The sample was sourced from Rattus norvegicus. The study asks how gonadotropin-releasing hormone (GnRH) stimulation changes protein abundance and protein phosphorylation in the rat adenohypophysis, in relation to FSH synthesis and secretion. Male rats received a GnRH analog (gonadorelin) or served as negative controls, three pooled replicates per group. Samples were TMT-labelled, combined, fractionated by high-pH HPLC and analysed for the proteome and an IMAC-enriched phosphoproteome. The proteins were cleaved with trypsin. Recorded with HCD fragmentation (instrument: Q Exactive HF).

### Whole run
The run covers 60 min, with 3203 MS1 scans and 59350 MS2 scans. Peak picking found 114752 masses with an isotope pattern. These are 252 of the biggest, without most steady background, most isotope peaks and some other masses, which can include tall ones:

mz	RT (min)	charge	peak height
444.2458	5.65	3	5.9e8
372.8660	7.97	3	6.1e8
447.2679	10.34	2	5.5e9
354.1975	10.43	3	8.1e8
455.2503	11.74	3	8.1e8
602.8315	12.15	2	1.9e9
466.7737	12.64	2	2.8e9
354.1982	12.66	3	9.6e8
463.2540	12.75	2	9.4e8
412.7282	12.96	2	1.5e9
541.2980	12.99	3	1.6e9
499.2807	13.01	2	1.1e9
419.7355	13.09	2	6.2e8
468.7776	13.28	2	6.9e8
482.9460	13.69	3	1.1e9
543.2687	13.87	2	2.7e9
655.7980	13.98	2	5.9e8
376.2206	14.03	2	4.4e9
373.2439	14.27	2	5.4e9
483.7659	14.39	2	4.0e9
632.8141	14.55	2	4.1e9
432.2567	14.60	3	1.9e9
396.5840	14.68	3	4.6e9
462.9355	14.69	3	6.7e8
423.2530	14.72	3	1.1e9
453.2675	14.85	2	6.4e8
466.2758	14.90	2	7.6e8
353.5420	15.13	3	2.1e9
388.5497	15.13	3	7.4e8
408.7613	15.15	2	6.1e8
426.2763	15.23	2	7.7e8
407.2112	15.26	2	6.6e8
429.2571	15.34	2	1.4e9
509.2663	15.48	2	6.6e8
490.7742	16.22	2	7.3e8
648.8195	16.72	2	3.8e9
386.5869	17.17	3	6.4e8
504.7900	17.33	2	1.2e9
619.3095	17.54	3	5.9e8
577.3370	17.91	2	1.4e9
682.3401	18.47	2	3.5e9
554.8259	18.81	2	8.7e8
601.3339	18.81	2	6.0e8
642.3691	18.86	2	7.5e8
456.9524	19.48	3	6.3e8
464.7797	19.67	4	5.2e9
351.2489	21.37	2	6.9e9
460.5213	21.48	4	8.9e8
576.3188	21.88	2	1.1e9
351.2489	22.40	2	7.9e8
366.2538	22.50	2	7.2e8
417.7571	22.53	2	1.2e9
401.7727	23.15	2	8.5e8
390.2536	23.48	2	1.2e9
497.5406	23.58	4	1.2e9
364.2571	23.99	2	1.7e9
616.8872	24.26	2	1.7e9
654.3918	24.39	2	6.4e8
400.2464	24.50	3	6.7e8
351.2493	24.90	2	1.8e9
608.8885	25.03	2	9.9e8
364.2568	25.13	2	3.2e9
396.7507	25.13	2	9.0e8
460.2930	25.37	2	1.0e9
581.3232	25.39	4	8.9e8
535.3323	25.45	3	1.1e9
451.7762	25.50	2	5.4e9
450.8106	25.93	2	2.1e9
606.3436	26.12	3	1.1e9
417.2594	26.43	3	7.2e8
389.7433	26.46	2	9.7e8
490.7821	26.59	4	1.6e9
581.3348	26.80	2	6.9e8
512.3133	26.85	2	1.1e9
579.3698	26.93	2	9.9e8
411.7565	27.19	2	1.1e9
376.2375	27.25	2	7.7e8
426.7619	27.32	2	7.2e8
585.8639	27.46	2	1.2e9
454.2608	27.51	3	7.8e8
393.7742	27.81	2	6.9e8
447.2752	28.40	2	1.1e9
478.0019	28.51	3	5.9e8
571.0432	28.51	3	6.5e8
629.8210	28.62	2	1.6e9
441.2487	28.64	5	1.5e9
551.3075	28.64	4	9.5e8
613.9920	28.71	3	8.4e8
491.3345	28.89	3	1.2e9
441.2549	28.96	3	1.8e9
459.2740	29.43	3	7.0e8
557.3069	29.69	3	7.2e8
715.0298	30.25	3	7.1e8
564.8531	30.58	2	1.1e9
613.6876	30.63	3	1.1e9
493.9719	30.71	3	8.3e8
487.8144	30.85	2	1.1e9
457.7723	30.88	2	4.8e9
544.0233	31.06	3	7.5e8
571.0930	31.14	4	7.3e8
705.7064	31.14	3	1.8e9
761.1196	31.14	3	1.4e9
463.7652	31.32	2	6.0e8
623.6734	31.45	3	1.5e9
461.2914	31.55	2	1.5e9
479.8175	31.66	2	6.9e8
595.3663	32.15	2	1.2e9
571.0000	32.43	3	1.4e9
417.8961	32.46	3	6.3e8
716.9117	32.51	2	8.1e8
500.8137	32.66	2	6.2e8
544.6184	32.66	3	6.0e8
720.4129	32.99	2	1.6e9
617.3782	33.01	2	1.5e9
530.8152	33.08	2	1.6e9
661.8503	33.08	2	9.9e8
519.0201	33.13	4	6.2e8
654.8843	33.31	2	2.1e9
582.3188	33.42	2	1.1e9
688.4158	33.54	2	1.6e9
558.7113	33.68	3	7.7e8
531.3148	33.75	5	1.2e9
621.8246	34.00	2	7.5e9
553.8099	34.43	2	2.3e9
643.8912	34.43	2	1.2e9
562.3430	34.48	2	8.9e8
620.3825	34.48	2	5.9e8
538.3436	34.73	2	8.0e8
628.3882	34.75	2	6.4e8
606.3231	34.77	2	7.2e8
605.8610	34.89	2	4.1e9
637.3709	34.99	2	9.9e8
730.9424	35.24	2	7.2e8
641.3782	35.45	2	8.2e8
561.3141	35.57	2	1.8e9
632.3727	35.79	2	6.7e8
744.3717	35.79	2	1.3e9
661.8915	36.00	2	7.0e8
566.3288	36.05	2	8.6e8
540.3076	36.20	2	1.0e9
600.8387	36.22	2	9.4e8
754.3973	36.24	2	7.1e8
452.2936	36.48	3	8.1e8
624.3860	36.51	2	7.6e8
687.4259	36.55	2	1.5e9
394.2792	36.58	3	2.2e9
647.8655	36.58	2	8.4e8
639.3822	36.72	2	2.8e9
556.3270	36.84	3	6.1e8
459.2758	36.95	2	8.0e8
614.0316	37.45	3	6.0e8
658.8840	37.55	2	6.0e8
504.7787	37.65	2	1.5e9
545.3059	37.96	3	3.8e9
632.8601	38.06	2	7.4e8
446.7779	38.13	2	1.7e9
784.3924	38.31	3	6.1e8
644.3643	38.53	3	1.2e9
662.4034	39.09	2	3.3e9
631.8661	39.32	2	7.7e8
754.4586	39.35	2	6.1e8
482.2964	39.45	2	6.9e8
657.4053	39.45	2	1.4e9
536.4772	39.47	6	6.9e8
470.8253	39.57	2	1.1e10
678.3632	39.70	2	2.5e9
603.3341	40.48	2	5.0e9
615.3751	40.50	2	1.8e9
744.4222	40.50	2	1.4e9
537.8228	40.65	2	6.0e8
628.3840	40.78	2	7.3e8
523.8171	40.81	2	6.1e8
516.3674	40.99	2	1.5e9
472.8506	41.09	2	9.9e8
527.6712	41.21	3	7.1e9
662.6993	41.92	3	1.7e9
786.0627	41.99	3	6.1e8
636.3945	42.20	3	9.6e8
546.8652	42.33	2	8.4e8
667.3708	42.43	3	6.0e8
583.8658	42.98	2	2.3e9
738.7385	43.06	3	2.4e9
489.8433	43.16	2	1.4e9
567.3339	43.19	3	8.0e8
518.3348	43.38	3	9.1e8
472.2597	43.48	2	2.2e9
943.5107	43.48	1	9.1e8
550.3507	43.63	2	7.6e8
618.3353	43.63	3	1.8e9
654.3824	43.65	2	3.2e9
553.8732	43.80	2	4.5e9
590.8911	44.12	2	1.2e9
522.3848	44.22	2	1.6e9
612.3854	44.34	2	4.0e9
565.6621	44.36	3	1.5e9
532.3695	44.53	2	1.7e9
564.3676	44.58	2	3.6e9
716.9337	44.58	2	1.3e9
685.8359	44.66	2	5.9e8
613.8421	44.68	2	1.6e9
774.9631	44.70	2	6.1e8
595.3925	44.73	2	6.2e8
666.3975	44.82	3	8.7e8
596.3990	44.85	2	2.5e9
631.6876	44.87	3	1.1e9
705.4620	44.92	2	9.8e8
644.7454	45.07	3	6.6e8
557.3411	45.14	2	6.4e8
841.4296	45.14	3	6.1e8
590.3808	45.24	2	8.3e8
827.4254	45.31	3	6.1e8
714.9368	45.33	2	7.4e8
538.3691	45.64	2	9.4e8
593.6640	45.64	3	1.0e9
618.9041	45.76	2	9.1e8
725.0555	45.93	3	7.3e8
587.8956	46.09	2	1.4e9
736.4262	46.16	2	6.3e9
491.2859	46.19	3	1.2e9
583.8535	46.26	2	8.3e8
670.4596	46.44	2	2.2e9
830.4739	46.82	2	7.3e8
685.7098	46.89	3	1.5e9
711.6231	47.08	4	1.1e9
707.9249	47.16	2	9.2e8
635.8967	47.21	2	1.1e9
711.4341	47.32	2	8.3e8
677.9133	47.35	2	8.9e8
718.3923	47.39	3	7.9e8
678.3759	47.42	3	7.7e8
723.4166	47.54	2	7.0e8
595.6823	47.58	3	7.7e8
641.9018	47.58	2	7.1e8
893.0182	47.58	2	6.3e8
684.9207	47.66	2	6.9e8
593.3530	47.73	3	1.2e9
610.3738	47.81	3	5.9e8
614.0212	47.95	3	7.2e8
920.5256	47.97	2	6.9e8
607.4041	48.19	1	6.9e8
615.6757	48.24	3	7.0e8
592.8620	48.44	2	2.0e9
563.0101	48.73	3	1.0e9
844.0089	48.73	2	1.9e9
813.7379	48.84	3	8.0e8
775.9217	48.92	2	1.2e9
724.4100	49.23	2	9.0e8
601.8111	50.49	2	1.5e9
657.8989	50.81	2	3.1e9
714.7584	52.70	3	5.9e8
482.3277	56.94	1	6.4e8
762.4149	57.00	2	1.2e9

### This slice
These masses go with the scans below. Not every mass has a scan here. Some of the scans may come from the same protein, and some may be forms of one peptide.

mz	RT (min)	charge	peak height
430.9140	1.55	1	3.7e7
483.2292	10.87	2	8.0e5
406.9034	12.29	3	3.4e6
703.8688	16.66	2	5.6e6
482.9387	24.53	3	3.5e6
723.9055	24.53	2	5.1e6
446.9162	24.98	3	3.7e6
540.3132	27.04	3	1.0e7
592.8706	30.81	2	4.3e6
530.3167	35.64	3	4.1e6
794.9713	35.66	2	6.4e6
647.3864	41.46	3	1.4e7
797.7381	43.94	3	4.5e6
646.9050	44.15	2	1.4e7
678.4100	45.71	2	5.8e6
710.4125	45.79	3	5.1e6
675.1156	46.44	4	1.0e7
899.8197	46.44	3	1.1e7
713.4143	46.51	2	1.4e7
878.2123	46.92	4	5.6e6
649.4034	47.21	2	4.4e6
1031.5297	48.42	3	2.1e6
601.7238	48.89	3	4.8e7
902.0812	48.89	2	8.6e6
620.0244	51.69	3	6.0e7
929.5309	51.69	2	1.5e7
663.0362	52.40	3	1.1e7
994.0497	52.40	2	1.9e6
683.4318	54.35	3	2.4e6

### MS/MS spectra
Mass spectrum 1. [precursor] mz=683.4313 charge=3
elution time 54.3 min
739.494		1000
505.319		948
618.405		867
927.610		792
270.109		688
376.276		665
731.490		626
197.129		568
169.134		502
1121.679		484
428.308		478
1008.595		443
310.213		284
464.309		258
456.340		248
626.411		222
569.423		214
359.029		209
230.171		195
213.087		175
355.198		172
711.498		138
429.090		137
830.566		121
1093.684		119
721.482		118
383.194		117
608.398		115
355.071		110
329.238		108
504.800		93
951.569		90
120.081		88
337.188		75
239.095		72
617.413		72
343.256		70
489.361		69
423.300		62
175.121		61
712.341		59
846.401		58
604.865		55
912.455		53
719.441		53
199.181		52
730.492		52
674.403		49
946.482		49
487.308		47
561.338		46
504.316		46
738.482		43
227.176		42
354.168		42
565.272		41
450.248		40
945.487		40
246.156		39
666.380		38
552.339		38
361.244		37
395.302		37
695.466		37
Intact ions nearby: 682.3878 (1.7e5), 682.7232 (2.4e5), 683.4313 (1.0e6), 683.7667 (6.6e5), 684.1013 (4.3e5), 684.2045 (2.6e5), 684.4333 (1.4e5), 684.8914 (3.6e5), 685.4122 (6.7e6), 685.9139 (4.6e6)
What each peak is:
376.28  y1 +K[TMT6plex]
505.32  y2 +E
618.41  y3 +L
731.49  y4 +L
927.61  y6 +PV
464.31  y6(2+)
329.24  b1 +[TMT6plex]-V
428.31  b2 +V
626.41  b4 +PT
739.49  b5 +L
951.57  b7 +PD
1008.60  b8 +G
1121.68  b9 +L
487.31  y2-H2O
608.40  b4-H2O
721.48  b5-H2O
711.50  a5
1093.68  a9
169.13  internal VP-CO
197.13  internal VP
199.18  internal LL-CO
213.09  internal PD
227.18  internal LL
270.11  internal PDG
310.21  internal LPV
383.19  internal LPDG
423.30  internal LPVL
552.34  internal PVLLE
230.17  tag ion
Candidate: [TMT6plex]-VVPTLPDGLPVLLEK[TMT6plex] 99%
Protein: Ubinuclein-2 (Ubn2, D4A666)

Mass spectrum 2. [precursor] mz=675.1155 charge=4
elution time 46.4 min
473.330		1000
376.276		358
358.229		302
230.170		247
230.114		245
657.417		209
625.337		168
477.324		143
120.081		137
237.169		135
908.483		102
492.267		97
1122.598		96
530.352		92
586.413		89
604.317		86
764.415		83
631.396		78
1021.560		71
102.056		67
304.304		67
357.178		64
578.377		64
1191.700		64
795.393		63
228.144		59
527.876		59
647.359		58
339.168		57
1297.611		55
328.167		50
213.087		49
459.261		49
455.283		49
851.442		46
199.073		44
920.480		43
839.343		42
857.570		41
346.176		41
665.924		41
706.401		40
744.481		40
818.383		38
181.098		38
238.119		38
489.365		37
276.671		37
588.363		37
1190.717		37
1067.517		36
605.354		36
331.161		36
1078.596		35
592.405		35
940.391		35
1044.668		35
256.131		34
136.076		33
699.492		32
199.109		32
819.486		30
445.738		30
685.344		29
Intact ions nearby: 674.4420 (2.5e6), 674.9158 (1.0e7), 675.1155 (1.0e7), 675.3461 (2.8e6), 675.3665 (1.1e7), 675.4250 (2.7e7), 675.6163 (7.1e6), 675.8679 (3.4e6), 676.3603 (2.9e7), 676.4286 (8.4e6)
What each peak is:
376.28  y1 +K[TMT6plex]
473.33  y2 +P
237.17  y2(2+)
586.41  y3 +I
699.49  y4 +I
1044.67  y7 +PTF
358.23  b1 +[TMT6plex]-Q
455.28  b2 +P
764.42  b5 +PPD
851.44  b6 +S
1067.52  b8 +SE
1297.61  b10 +ET
181.10  internal TP-H2O
199.11  internal TP
213.09  internal PD
238.12  internal PSA-H2O
256.13  internal PSA
328.17  internal PTF-H2O
346.18  internal PTF
357.18  internal TPSA
459.26  internal PTFI
102.06  Imm-E
120.08  Imm-F
230.17  tag ion
Candidate: [TMT6plex]-QPPPDSSEETPSATPTFIIPK[TMT6plex] 99%
Protein: Serine/threonine-protein phosphatase 2A activator (Ptpa, A0ABK0L0P6)
Likely co-fragmented peptide: [TMT6plex]-FDITIGPK[TMT6plex] (2+), giving b2 492.27, y3 530.35, b3 605.35, b4 706.40, y5 744.48, b5 819.49, y6 857.57

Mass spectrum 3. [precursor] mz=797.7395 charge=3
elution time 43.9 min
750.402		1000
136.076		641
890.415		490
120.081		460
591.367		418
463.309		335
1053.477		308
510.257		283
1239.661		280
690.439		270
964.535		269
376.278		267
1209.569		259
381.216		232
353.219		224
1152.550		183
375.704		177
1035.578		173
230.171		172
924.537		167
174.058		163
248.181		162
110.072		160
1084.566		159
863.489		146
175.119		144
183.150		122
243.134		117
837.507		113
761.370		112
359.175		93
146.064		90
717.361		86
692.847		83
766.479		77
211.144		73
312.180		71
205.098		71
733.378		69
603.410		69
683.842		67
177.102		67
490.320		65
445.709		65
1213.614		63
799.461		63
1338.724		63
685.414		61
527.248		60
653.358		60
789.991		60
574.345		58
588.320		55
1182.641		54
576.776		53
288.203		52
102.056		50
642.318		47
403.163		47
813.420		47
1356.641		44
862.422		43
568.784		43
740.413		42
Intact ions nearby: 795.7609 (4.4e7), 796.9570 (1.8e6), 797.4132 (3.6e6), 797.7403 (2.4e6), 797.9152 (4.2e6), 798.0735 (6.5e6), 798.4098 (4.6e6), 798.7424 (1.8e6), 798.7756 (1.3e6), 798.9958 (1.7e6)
What each peak is:
175.12  y1 +R
312.18  y2 +H
653.36  y5 +NQV
750.40  y6 +P
375.70  y6(2+)
863.49  y7 +L
964.54  y8 +T
1035.58  y9 +A
1182.64  y10 +F
1239.66  y11 +G
1338.72  y12 +V
174.06  b1 +[Acetyl]-M
761.37  b4 +DDK[TMT6plex]
890.42  b5 +E
445.71  b5(2+)
1053.48  b6 +Y
527.25  b6(2+)
1152.55  b7 +V
576.78  b7(2+)
1209.57  b8 +G
1356.64  b9 +F
733.38  y6-NH3
146.06  a1
862.42  a5
177.10  internal GF-CO
183.15  internal LP-CO
205.10  internal GF
211.14  internal LP
588.32  internal DDK[TMT6plex]
717.36  internal DDK[TMT6plex]E
102.06  Imm-E
110.07  Imm-H
120.08  Imm-F
136.08  Imm-Y
230.17  tag ion
Candidate: [Acetyl]-MDDK[TMT6plex]EYVGFATLPNQVHR 99%
Protein: a variant or close relative of Septin-4 (Septin4, A0A096MJN4)

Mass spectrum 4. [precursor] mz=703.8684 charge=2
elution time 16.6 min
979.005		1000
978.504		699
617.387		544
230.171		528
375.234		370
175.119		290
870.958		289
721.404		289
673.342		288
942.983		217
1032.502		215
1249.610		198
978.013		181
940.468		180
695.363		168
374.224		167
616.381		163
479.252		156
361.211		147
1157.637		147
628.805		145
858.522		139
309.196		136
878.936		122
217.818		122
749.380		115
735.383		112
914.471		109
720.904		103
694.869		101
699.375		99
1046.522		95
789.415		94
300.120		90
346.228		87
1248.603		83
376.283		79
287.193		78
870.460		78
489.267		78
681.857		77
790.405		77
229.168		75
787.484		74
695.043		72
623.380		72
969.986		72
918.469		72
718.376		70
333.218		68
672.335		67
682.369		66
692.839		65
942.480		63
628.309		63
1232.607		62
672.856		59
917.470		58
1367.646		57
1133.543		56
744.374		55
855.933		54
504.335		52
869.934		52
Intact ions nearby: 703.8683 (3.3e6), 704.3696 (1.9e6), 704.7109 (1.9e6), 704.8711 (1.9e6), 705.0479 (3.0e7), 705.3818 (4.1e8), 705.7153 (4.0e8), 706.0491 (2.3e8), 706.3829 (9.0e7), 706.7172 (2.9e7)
What each peak is:
175.12  y1 +R
375.23  y3 +TV
790.41  y7
918.47  y8 +Q
1046.52  y9 +Q
361.21  b1 +[TMT6plex]-M
489.27  b2 +Q
718.38  b4 +QT
789.42  b5 +A
917.47  b6 +Q
1032.50  b7 +D
1133.54  b8 +T
1232.61  b9 +V
672.34  y6-NH3
333.22  a1
694.87  precursor-H2O(2+)
695.36  precursor-NH3(2+)
230.17  tag ion
Candidate: [TMT6plex]-MQQTAQDTVR 99%
Protein: RCG57728, isoform CRA_a (Bbip1, A6JHW9)

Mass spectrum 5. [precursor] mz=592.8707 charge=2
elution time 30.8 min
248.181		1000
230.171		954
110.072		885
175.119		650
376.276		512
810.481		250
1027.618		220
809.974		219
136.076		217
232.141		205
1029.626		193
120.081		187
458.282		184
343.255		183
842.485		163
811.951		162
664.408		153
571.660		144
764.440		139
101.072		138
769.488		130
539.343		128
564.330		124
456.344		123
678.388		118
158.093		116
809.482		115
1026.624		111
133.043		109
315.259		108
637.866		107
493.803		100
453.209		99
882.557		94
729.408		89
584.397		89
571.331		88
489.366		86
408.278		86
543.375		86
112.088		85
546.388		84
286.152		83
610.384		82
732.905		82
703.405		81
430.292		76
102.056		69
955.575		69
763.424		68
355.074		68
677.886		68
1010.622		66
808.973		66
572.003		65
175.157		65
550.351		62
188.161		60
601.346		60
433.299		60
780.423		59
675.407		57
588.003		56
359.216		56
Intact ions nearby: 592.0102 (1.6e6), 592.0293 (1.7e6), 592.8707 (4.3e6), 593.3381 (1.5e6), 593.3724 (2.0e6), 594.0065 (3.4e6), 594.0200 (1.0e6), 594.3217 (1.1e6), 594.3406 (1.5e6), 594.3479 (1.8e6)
What each peak is:
175.12  y1 +R
601.35  y5
729.41  y6 +Q
842.49  y7 +L
343.26  b1 +[TMT6plex]-L
456.34  b2 +L
584.40  b3 +Q
769.49  b5 +QG
882.56  b6 +L
1010.62  b7 +Q
158.09  y1-NH3
286.15  y2-NH3
315.26  a1
101.07  Imm-Q
112.09  Imm-R-NH3
230.17  tag ion
Candidate: [TMT6plex]-LLQQGLQR 99%
Protein: Ubinuclein-2 (Ubn2, D4A666)

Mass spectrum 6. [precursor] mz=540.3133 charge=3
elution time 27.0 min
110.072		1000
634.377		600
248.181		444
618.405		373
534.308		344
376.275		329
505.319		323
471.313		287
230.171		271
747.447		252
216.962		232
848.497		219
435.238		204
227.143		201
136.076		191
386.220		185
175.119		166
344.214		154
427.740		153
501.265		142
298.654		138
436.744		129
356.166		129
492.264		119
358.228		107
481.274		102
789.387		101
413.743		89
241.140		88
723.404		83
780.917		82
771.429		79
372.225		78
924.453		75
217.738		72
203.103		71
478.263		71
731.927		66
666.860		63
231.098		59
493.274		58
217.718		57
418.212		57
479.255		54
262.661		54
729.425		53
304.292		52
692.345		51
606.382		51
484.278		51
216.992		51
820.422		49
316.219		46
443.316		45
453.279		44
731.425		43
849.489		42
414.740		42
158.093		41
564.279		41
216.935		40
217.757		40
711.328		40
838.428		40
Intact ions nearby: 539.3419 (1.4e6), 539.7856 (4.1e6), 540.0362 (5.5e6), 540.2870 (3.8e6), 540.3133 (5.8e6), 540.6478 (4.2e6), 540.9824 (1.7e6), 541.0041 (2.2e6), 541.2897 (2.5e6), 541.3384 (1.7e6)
What each peak is:
376.28  y1 +K[TMT6plex]
505.32  y2 +E
618.41  y3 +L
747.45  y4 +E
848.50  y5 +T
493.27  y6(2+) +H
358.23  b1 +[TMT6plex]-Q
471.31  b2 +I
634.38  b3 +Y
771.43  b4 +H
386.22  b4(2+)
436.74  b5(2+) +T
501.27  b6(2+) +E
484.28  y6-H2O(2+)
427.74  b5-H2O(2+)
492.26  b6-H2O(2+)
443.32  a2
606.38  a3
534.31  precursor-H2O(3+)
203.10  internal TE-CO
231.10  internal TE
110.07  Imm-H
136.08  Imm-Y
230.17  tag ion
Candidate: [TMT6plex]-QIYHTELEK[TMT6plex] 99%
Protein: Pre-B-cell leukemia transcription factor 1 (Pbx1, A0A8I5ZR45)

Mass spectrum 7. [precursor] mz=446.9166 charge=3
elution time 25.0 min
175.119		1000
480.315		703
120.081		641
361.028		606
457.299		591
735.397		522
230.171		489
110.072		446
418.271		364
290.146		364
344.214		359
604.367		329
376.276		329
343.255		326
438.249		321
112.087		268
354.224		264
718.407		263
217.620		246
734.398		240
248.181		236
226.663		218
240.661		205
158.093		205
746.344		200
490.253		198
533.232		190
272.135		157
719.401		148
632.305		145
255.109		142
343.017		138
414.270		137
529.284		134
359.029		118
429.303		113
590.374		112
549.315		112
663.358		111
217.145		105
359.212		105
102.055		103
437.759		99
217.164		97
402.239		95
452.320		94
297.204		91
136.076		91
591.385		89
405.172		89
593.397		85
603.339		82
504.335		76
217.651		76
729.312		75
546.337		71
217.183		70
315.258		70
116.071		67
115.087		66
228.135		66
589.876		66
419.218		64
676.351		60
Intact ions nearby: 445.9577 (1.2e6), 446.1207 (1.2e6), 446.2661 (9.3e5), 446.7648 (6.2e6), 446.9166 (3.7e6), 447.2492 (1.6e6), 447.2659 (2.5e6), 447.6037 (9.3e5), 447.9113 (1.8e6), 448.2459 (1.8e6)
What each peak is:
175.12  y1 +R
290.15  y2 +D
405.17  y3 +D
533.23  y4 +Q
632.31  y5 +V
746.34  y6 +N
343.26  b1 +[TMT6plex]-L
480.32  b2 +H
240.66  b2(2+)
593.40  b3 +L
297.20  b3(2+)
354.22  b4(2+) +N
158.09  y1-NH3
272.14  y2-H2O
729.31  y6-NH3
315.26  a1
452.32  a2
110.07  Imm-H
112.09  Imm-R-NH3
230.17  tag ion
Candidate: [TMT6plex]-LHLNVQDDR 99%
Protein: Ubinuclein-2 (Ubn2, D4A666)

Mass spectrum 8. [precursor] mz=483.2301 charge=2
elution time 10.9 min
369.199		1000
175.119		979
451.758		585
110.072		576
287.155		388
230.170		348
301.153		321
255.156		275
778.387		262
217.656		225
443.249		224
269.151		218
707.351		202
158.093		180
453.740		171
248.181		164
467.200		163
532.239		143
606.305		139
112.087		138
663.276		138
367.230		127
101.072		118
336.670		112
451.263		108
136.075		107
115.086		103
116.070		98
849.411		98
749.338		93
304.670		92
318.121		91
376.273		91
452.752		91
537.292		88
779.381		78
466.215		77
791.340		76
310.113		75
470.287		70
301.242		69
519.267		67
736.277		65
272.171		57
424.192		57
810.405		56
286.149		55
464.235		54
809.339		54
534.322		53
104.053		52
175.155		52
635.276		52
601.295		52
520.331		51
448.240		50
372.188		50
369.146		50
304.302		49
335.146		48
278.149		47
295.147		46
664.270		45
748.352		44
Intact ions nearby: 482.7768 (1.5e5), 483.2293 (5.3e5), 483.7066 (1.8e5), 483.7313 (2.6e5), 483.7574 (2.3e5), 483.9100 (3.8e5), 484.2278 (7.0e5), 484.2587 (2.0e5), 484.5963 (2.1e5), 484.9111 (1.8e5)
What each peak is: -
Candidate: no confident match
A peptide near this m/z would explain some peaks: [TMT6plex]-M[Oxidation]SHAATSALC[Carbamidomethyl]R (3+), giving y1 175.12, b2 464.24, y4 519.27, b3 601.30, y5 606.31, y6 707.35, y7 778.39

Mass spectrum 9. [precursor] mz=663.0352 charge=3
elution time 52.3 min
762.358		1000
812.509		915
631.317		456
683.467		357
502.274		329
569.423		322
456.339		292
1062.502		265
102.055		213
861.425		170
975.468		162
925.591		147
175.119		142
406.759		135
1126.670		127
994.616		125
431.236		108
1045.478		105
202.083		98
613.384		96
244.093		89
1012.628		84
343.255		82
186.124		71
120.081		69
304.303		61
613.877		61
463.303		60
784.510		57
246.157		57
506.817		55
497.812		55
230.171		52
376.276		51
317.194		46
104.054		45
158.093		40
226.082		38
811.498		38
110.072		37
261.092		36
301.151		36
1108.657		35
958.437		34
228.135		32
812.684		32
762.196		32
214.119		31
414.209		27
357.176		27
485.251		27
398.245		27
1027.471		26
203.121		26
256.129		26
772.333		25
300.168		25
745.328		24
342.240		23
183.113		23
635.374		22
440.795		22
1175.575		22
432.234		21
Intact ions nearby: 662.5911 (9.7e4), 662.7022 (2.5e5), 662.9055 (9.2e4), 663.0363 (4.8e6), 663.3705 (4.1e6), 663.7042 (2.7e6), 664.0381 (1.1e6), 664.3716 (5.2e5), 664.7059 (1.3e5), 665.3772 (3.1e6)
What each peak is:
175.12  y1 +R
246.16  y2 +A
317.19  y3 +A
431.24  y4 +N
502.27  y5 +A
631.32  y6 +E
762.36  y7 +M
861.43  y8 +V
975.47  y9 +N
1062.50  y10 +S
1175.58  y11 +L
343.26  b1 +[TMT6plex]-L
456.34  b2 +I
569.42  b3 +I
683.47  b4 +N
812.51  b5 +E
925.59  b6 +L
1012.63  b7 +S
1126.67  b8 +N
158.09  y1-NH3
300.17  y3-NH3
414.21  y4-NH3
485.25  y5-NH3
745.33  y7-NH3
958.44  y9-NH3
1045.48  y10-NH3
994.62  b7-H2O
1108.66  b8-H2O
784.51  a5
186.12  internal NV-CO
202.08  internal SN
214.12  internal NV
226.08  internal NE-H2O
228.14  internal IN
244.09  internal NE
261.09  internal ME
301.15  internal SNV
357.18  internal INE
102.06  Imm-E
104.05  Imm-M
230.17  tag ion
Candidate: [TMT6plex]-LIINELSNVMEANAAR 99%
Protein: Importin 9 (Ipo9, D4A857)

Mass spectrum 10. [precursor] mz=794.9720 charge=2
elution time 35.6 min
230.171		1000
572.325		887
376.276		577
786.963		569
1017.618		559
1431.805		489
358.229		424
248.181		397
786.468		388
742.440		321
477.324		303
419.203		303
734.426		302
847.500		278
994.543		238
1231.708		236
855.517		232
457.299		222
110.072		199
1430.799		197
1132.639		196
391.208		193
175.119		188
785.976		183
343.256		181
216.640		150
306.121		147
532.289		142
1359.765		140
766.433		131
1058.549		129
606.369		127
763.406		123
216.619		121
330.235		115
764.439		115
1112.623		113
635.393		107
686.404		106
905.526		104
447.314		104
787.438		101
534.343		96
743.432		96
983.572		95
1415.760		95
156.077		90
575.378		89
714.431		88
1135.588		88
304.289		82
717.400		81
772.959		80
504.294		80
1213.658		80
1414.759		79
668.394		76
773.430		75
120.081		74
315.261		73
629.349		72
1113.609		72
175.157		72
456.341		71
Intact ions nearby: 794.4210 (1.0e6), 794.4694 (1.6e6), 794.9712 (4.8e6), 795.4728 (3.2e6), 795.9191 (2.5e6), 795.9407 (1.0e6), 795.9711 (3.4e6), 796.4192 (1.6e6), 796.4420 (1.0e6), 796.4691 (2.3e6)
What each peak is:
376.28  y1 +K[TMT6plex]
477.32  y2 +T
606.37  y3 +E
734.43  y4 +Q
847.50  y5 +I
1017.62  y7 +GL
1132.64  y8 +D
1231.71  y9 +V
358.23  b1 +[TMT6plex]-Q
457.30  b2 +V
572.33  b3 +D
629.35  b4 +G
742.44  b5 +L
855.52  b6 +I
983.57  b7 +Q
1112.62  b8 +E
1213.66  b9 +T
717.40  y4-NH3
330.24  a1
785.98  precursor-H2O(2+)
786.47  precursor-NH3(2+)
230.17  tag ion
786.96  precursor-NH3(2+)+i
Candidate: [TMT6plex]-QVDGLIQETK[TMT6plex] 99%
Protein: WASH complex subunit 2 (Washc2, Q80X08)

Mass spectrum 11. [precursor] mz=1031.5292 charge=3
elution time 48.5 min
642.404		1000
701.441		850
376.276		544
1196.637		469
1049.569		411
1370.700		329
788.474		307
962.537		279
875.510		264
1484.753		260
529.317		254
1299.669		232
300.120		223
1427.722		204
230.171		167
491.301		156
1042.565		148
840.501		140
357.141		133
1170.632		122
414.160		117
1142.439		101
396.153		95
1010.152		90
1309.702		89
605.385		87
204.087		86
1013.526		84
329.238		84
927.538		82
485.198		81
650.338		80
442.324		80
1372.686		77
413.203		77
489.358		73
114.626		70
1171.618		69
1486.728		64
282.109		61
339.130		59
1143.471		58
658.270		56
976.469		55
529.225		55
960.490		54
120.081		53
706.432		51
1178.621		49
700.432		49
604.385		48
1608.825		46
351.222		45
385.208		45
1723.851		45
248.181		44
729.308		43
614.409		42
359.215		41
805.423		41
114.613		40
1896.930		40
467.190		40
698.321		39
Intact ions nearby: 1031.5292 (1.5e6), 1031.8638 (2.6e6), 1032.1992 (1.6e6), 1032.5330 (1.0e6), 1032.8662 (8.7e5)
What each peak is:
376.28  y1 +K[TMT6plex]
491.30  y2 +D
604.39  y3 +L
701.44  y4 +P
351.22  y4(2+)
788.47  y5 +S
875.51  y6 +S
962.54  y7 +S
1049.57  y8 +S
1196.64  y9 +F
1309.70  y10 +I
1608.83  y13 +PSD
359.22  b1 +[TMT6plex]-E
529.32  b3 +GL
642.40  b4 +L
840.50  b6 +PT
927.54  b7 +S
1042.57  b8 +D
1170.63  b9 +Q
1299.67  b10 +E
1370.70  b11 +A
1427.72  b12 +G
1484.75  b13 +G
1896.93  b17
1178.62  y9-H2O
614.41  a4
282.11  internal PSD-H2O
300.12  internal PSD
357.14  internal GPSD
385.21  internal SSPL
413.20  internal PSDI
529.23  internal PTSDQ
658.27  internal PTSDQE
120.08  Imm-F
230.17  tag ion
Candidate: [TMT6plex]-EGLLPTSDQEAGGPSDIFSSSSPLDK[TMT6plex] 99%
Protein: WASH complex subunit 2 (Washc2, Q80X08)

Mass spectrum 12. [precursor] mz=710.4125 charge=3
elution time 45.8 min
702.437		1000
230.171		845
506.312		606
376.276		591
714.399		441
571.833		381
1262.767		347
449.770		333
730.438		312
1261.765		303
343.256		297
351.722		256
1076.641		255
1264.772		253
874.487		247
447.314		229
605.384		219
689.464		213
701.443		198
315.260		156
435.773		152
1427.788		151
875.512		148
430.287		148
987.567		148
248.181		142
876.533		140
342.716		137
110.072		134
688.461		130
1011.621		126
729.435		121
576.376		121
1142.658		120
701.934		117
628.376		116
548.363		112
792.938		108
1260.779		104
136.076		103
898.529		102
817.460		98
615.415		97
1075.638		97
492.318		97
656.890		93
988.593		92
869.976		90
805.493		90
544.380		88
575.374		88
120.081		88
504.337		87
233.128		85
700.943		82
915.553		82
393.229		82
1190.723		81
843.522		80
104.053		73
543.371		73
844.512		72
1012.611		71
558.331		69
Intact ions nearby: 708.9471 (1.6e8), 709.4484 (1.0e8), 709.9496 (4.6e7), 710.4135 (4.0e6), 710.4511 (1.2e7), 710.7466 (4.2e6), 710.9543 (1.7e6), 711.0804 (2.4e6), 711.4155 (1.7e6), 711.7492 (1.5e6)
What each peak is:
376.28  y1 +K[TMT6plex]
447.31  y2 +A
548.36  y3 +T
605.38  y4 +G
702.44  y5 +P
351.72  y5(2+)
817.46  y6 +D
874.49  y7 +G
987.57  y8 +L
393.23  b5(2+)
898.53  b6 +L
449.77  b6(2+)
1011.62  b7 +L
506.31  b7(2+)
1142.66  b8 +M
571.83  b8(2+)
628.38  b9(2+) +L
656.89  b10(2+) +G
1427.79  b11 +D
714.40  b11(2+)
430.29  y2-NH3
342.72  y5-H2O(2+)
104.05  Imm-M
230.17  tag ion
Candidate: [TMT6plex]-RGDINLLMLGDPGTAK[TMT6plex] 99%
Protein: DNA replication licensing factor MCM5 (Mcm5, A0ABK0M285)
Likely co-fragmented peptide: [TMT6plex]-ISLADIAQK[TMT6plex] (2+), giving y2 504.34, b3 543.37, y3 575.37, y4 688.46, b5 729.44

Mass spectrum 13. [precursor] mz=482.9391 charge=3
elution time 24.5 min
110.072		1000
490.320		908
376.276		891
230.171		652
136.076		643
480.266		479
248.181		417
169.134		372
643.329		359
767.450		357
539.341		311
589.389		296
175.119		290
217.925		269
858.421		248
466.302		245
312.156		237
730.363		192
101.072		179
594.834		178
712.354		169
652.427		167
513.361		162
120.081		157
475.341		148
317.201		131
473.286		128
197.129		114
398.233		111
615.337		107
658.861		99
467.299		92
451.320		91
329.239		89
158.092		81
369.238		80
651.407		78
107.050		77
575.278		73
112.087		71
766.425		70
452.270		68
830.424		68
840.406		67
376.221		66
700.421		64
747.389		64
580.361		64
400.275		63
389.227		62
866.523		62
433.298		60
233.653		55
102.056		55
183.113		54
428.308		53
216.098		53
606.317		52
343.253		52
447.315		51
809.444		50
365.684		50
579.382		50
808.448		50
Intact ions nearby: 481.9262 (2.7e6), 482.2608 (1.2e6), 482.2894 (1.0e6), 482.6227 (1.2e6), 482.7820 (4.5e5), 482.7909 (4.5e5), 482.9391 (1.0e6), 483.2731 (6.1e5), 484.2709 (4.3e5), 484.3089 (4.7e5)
What each peak is:
376.28  y1 +K[TMT6plex]
490.32  y2 +N
589.39  y3 +V
317.20  b1 +[TMT6plex]-S
480.27  b2 +Y
643.33  b3 +Y
730.36  b4 +S
858.42  b5 +Q
700.42  y4-NH3
712.35  b4-H2O
840.41  b5-H2O
452.27  a2
615.34  a3
830.42  a5
101.07  Imm-Q
136.08  Imm-Y
230.17  tag ion
Candidate: [TMT6plex]-SYYSQVNK[TMT6plex] 99%
Protein: Protein SCAI (Scai, A0A8I6GB80)

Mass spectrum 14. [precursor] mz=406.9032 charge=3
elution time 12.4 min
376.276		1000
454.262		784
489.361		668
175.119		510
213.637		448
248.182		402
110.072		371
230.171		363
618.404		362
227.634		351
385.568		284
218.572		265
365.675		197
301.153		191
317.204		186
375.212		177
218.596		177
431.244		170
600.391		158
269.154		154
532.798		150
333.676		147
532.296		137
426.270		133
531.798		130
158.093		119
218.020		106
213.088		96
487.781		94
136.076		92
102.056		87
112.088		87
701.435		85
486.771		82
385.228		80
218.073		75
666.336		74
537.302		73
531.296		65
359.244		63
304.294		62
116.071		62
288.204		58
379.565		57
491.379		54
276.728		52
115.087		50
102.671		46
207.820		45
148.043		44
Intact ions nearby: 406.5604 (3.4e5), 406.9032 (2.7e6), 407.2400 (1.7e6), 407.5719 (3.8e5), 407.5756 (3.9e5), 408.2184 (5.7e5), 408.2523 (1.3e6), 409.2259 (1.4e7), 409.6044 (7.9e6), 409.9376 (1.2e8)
What each peak is: -
Candidate: no confident match

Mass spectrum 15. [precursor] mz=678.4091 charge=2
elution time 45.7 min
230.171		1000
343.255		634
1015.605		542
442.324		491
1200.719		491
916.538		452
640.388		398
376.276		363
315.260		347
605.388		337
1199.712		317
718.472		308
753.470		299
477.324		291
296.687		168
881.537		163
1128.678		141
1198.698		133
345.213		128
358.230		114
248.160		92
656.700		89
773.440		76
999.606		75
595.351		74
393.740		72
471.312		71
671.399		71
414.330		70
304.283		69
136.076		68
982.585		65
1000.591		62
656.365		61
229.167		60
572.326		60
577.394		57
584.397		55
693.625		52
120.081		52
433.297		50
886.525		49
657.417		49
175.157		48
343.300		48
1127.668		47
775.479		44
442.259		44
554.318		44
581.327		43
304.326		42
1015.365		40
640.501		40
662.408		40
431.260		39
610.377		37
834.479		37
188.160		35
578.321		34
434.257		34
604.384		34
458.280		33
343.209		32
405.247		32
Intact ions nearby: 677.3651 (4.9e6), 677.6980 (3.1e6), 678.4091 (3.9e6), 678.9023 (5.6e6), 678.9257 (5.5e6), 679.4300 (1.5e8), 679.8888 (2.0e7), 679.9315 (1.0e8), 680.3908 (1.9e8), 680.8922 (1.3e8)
What each peak is:
376.28  y1 +K[TMT6plex]
433.30  y2 +G
662.41  y5 +SAA
775.48  y6 +L
434.26  b2 +[TMT6plex]-GF
581.33  b3 +F
834.48  b6-H2O
120.08  Imm-F
230.17  tag ion
Candidate: [TMT6plex]-GFFLSAAGK[TMT6plex] 90%
Protein: tRNA-splicing endonuclease subunit Sen34 (Tsen34, A0ABK0L8H2)

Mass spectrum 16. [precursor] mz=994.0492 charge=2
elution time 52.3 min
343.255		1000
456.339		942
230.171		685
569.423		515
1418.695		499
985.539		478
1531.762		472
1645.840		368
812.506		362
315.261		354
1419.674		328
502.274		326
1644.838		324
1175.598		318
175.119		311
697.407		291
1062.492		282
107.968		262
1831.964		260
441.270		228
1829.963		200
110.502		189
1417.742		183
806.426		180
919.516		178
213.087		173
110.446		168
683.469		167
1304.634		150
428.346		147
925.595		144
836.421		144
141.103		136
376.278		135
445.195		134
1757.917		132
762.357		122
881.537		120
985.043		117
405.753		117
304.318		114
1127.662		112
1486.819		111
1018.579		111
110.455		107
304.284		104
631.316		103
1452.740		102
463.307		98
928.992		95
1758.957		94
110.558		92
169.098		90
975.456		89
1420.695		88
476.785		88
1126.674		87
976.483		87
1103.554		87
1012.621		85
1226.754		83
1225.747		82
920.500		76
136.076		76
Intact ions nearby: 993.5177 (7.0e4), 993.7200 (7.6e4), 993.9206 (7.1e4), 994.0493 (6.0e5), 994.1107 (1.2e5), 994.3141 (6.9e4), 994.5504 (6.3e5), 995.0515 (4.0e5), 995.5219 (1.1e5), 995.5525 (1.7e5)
Same neutral mass as scan 9, at another charge and at about the same time. Recurring here: scan 9's b8, y1, y5, y6, y7, y9, y10 and y11.
What each peak is:
175.12  y1 +R
502.27  y5
631.32  y6 +E
762.36  y7 +M
975.46  y9 +NV
1062.49  y10 +S
1175.60  y11 +L
1304.63  y12 +E
1418.70  y13 +N
1531.76  y14 +I
1644.84  y15 +I
343.26  b1 +[TMT6plex]-L
456.34  b2 +I
569.42  b3 +I
683.47  b4 +N
812.51  b5 +E
925.60  b6 +L
1012.62  b7 +S
1126.67  b8 +N
1225.75  b9 +V
315.26  a1
428.35  a2
985.04  precursor-H2O(2+)
985.54  precursor-NH3(2+)
230.17  tag ion
1226.75  b9+i
1645.84  y15+i
Candidate: [TMT6plex]-LIINELSNVMEANAAR 99%
Protein: Importin 9 (Ipo9, D4A857)

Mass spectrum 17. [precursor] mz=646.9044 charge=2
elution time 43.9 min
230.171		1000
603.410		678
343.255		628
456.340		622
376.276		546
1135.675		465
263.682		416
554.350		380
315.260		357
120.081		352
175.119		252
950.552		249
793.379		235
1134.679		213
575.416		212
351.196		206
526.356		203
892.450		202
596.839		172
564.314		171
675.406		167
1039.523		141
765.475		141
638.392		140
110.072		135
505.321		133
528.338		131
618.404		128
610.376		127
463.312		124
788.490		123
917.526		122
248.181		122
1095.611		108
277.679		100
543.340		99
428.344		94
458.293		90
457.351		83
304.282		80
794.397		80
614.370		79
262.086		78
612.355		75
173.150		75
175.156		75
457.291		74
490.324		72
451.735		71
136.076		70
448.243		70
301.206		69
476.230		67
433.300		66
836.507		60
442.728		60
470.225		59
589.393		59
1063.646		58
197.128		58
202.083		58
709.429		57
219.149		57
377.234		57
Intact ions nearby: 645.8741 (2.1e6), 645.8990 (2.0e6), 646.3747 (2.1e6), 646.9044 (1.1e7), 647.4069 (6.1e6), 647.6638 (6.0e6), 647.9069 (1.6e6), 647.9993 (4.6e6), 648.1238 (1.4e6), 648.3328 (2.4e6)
What each peak is:
376.28  y1 +K[TMT6plex]
505.32  y2 +E
618.40  y3 +I
765.48  y4 +F
836.51  y5 +A
950.55  y6 +N
343.26  b1 +[TMT6plex]-I
457.29  b2 +N
528.34  b3 +A
675.41  b4 +F
788.49  b5 +I
917.53  b6 +E
315.26  a1
638.39  precursor-NH3(2+)
120.08  Imm-F
230.17  tag ion
Candidate: [TMT6plex]-INAFIEK[TMT6plex] 50%; alternatively [TMT6plex]-LNAFLEK[TMT6plex] 50%
The sequence fits with Ile and with Leu.
Protein: Alpha-1,6-mannosylglycoprotein 6-beta-N-acetylglucosaminyltransferase A (Mgat5, Q08834)

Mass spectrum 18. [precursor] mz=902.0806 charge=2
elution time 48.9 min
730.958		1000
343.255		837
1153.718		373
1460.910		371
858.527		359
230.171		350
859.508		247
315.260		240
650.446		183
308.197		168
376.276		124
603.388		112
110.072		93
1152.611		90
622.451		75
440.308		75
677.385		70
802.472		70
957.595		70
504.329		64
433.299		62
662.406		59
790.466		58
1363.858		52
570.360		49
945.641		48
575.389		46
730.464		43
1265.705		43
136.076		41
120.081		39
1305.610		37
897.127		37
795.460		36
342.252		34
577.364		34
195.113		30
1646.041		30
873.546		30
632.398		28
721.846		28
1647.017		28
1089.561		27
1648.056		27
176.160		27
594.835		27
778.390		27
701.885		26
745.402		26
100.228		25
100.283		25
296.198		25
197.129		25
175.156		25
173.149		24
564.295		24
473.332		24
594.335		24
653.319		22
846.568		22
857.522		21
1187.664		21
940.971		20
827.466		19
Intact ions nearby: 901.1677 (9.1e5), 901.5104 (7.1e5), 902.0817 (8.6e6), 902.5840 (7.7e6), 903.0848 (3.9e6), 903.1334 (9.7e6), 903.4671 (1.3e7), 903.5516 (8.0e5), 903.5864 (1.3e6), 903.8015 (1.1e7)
What each peak is:
376.28  y1 +K[TMT6plex]
662.41  y4 +SAQ
858.53  y6 +PV
957.60  y7 +V
1153.72  y9 +PV
577.36  y9(2+)
1363.86  y11 +PI
1460.91  y12 +P
730.96  y12(2+)
343.26  b1 +[TMT6plex]-L
440.31  b2 +P
650.45  b4 +PI
846.57  b6 +PV
945.64  b7 +V
315.26  a1
622.45  a4
195.11  internal PP
197.13  internal PV
296.20  internal PVV
308.20  internal PPI
603.39  internal PPIPVV
230.17  tag ion
Candidate: [TMT6plex]-LPPIPVVPVSAQK[TMT6plex] 99%
Protein: Mitochondrial import receptor subunit TOM34 (Tomm34, Q3KRD5)

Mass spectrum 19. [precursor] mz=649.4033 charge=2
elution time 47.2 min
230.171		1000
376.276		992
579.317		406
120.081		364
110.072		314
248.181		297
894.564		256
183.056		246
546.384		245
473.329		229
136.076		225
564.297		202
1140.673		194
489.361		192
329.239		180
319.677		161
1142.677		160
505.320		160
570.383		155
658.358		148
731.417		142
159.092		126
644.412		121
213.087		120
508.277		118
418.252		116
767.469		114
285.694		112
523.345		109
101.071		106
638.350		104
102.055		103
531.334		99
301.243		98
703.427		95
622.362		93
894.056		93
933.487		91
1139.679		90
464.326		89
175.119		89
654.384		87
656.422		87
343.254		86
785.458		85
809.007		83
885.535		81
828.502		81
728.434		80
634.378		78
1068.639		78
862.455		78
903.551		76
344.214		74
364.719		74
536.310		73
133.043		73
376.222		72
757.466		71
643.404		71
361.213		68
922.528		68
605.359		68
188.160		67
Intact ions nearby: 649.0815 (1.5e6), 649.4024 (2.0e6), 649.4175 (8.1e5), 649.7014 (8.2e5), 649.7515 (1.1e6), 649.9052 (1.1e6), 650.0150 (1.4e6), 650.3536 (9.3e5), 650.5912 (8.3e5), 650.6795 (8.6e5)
What each peak is:
376.28  y1 +K[TMT6plex]
523.35  y2 +F
654.38  y3 +M
767.47  y4 +L
418.25  b2 +[TMT6plex]-TS
531.33  b3 +I
644.41  b4 +L
922.53  b6 +MF
120.08  Imm-F
230.17  tag ion
Candidate: [TMT6plex]-TSILMFK[TMT6plex] 98%
Protein: Serine/threonine-protein kinase RIO1 (Riok1, A0A0G2K5L3)

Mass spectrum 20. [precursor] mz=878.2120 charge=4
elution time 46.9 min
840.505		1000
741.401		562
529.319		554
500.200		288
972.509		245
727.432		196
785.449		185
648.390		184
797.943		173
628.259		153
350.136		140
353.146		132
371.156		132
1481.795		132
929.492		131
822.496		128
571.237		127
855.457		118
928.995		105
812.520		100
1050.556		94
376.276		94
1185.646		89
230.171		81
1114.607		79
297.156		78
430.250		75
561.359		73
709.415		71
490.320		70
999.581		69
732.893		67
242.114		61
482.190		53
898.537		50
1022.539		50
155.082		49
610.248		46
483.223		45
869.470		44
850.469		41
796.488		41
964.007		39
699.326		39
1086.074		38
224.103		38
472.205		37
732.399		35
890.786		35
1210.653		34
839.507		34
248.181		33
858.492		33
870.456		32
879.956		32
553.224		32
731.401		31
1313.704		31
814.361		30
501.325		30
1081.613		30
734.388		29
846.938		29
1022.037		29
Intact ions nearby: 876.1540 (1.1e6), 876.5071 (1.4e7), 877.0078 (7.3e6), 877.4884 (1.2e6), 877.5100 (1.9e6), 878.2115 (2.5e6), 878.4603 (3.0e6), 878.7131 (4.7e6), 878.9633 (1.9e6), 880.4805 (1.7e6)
What each peak is:
376.28  y1 +K[TMT6plex]
490.32  y2 +N
561.36  y3 +A
648.39  y4 +S
785.45  y5 +H
898.54  y6 +L
999.58  y7 +T
1114.61  y8 +D
1185.65  y9 +A
1313.70  y10 +Q
1481.80  y12 +PA
741.40  y12(2+)
797.94  y13(2+) +L
855.46  y14(2+) +D
929.00  y15(2+) +F
972.51  y16(2+) +S
1022.04  y17(2+) +V
1050.56  y18(2+) +G
1086.07  y19(2+) +A
890.79  y24(3+)
430.25  b2 +[TMT6plex]-EA
529.32  b3 +V
840.51  b6 +PTL
1081.61  b9 +PGS
1210.65  b10 +E
732.40  y12-H2O(2+)
732.89  y12-NH3(2+)
846.94  y14-NH3(2+)
709.42  b5-H2O
822.50  b6-H2O
501.33  a3
155.08  internal PG
224.10  internal PGS-H2O
242.11  internal PGS
297.16  internal PAQ
350.14  internal SFD
371.16  internal PGSE
483.22  internal PAQAD
500.20  internal PGSEE
571.24  internal PGSEEA
230.17  tag ion
929.49  y15(2+)+i
1022.54  y17(2+)+i
Candidate: [TMT6plex]-EAVPTLPGSEEAGVSFDLPAQADTLHSANK[TMT6plex] 99%
Protein: WASH complex subunit 2 (Washc2, Q80X08)

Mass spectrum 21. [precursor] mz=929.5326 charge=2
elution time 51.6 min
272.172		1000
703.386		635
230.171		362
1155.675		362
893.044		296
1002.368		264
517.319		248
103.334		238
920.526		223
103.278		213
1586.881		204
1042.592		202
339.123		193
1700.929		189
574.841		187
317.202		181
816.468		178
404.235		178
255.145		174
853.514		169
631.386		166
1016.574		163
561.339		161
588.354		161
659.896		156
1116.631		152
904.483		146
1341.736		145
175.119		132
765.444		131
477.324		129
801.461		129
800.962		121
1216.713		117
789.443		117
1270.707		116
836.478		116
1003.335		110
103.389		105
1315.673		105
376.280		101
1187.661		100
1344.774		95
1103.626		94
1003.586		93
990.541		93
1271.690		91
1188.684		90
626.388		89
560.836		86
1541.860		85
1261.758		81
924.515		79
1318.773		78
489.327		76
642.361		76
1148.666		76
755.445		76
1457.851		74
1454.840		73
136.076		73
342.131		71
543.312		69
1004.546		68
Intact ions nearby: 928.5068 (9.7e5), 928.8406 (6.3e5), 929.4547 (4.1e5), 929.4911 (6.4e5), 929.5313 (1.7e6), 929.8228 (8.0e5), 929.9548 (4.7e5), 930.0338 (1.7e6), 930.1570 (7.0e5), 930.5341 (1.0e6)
What each peak is:
175.12  y1 +R
272.17  y2 +P
642.36  y5 +QIE
755.45  y6 +L
1042.59  y9 +SSL
1155.68  y10 +I
1270.71  y11 +D
1341.74  y12 +A
1454.84  y13 +L
1541.86  y14 +S
317.20  b1 +[TMT6plex]-S
404.24  b2 +S
517.32  b3 +L
588.35  b4 +A
703.39  b5 +D
816.47  b6 +I
990.54  b8 +SS
1103.63  b9 +L
1216.71  b10 +L
1344.77  b11 +Q
1457.85  b12 +I
1586.88  b13 +E
255.15  y2-NH3
489.33  a3
920.53  precursor-H2O(2+)
230.17  tag ion
Candidate: [TMT6plex]-SSLADISSLLQIEPR 99%
Protein: Mitochondrial import receptor subunit TOM34 (Tomm34, Q3KRD5)

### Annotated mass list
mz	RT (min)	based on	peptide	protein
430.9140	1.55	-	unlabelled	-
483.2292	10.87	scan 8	unlabelled	-
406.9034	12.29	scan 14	unlabelled	-
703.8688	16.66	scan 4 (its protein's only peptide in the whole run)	[TMT6plex]-MQQTAQDTVR	Bbip1 (rests on one peptide)
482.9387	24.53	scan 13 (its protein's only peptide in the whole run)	[TMT6plex]-SYYSQVNK[TMT6plex]	Scai (rests on one peptide)
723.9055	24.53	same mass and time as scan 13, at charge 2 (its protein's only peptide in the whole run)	[TMT6plex]-SYYSQVNK[TMT6plex]	Scai (rests on one peptide)
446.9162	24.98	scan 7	[TMT6plex]-LHLNVQDDR	Ubn2
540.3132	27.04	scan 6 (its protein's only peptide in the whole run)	[TMT6plex]-QIYHTELEK[TMT6plex]	Pbx1 (rests on one peptide)
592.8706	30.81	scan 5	[TMT6plex]-LLQQGLQR	Ubn2
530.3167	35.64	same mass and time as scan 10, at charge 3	[TMT6plex]-QVDGLIQETK[TMT6plex]	Washc2
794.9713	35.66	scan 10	[TMT6plex]-QVDGLIQETK[TMT6plex]	Washc2
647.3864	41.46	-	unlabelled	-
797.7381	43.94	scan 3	[Acetyl]-MDDK[TMT6plex]EYVGFATLPNQVHR	a variant or close relative of Septin4
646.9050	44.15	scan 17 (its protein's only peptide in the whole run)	[TMT6plex]-INAFIEK[TMT6plex] (I or L uncertain)	Mgat5 (rests on one peptide)
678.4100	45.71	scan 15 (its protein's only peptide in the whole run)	[TMT6plex]-GFFLSAAGK[TMT6plex]	Tsen34 (rests on one peptide)
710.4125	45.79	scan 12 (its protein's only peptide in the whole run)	[TMT6plex]-RGDINLLMLGDPGTAK[TMT6plex]	Mcm5 (rests on one peptide)
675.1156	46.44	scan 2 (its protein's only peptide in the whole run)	[TMT6plex]-QPPPDSSEETPSATPTFIIPK[TMT6plex]	Ptpa (rests on one peptide)
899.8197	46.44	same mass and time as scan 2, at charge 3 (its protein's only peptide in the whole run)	[TMT6plex]-QPPPDSSEETPSATPTFIIPK[TMT6plex]	Ptpa (rests on one peptide)
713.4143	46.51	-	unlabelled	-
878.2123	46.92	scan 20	[TMT6plex]-EAVPTLPGSEEAGVSFDLPAQADTLHSANK[TMT6plex]	Washc2
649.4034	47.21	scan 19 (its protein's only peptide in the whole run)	[TMT6plex]-TSILMFK[TMT6plex]	Riok1 (rests on one peptide)
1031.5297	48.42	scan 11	[TMT6plex]-EGLLPTSDQEAGGPSDIFSSSSPLDK[TMT6plex]	Washc2
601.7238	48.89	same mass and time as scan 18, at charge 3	[TMT6plex]-LPPIPVVPVSAQK[TMT6plex]	Tomm34
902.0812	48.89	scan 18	[TMT6plex]-LPPIPVVPVSAQK[TMT6plex]	Tomm34
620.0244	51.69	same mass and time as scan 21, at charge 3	[TMT6plex]-SSLADISSLLQIEPR	Tomm34
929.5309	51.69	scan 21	[TMT6plex]-SSLADISSLLQIEPR	Tomm34
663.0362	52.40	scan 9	[TMT6plex]-LIINELSNVMEANAAR	Ipo9
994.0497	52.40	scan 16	[TMT6plex]-LIINELSNVMEANAAR	Ipo9
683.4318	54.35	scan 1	[TMT6plex]-VVPTLPDGLPVLLEK[TMT6plex]	Ubn2

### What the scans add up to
- Scans 1, 5 and 7: 3 peptides of Ubinuclein-2 (Ubn2, D4A666). These scans cover residues 430-444, 513-521 and 862-869 of its 1330 residues.
- Scans 10, 11 and 20: 3 peptides of WASH complex subunit 2 (Washc2, Q80X08). These scans cover residues 63-72, 759-784 and 988-1017 of its 1328 residues.
- Scans 18 and 21: 2 peptides of Mitochondrial import receptor subunit TOM34 (Tomm34, Q3KRD5). These scans cover residues 144-156 and 279-293 of its 309 residues.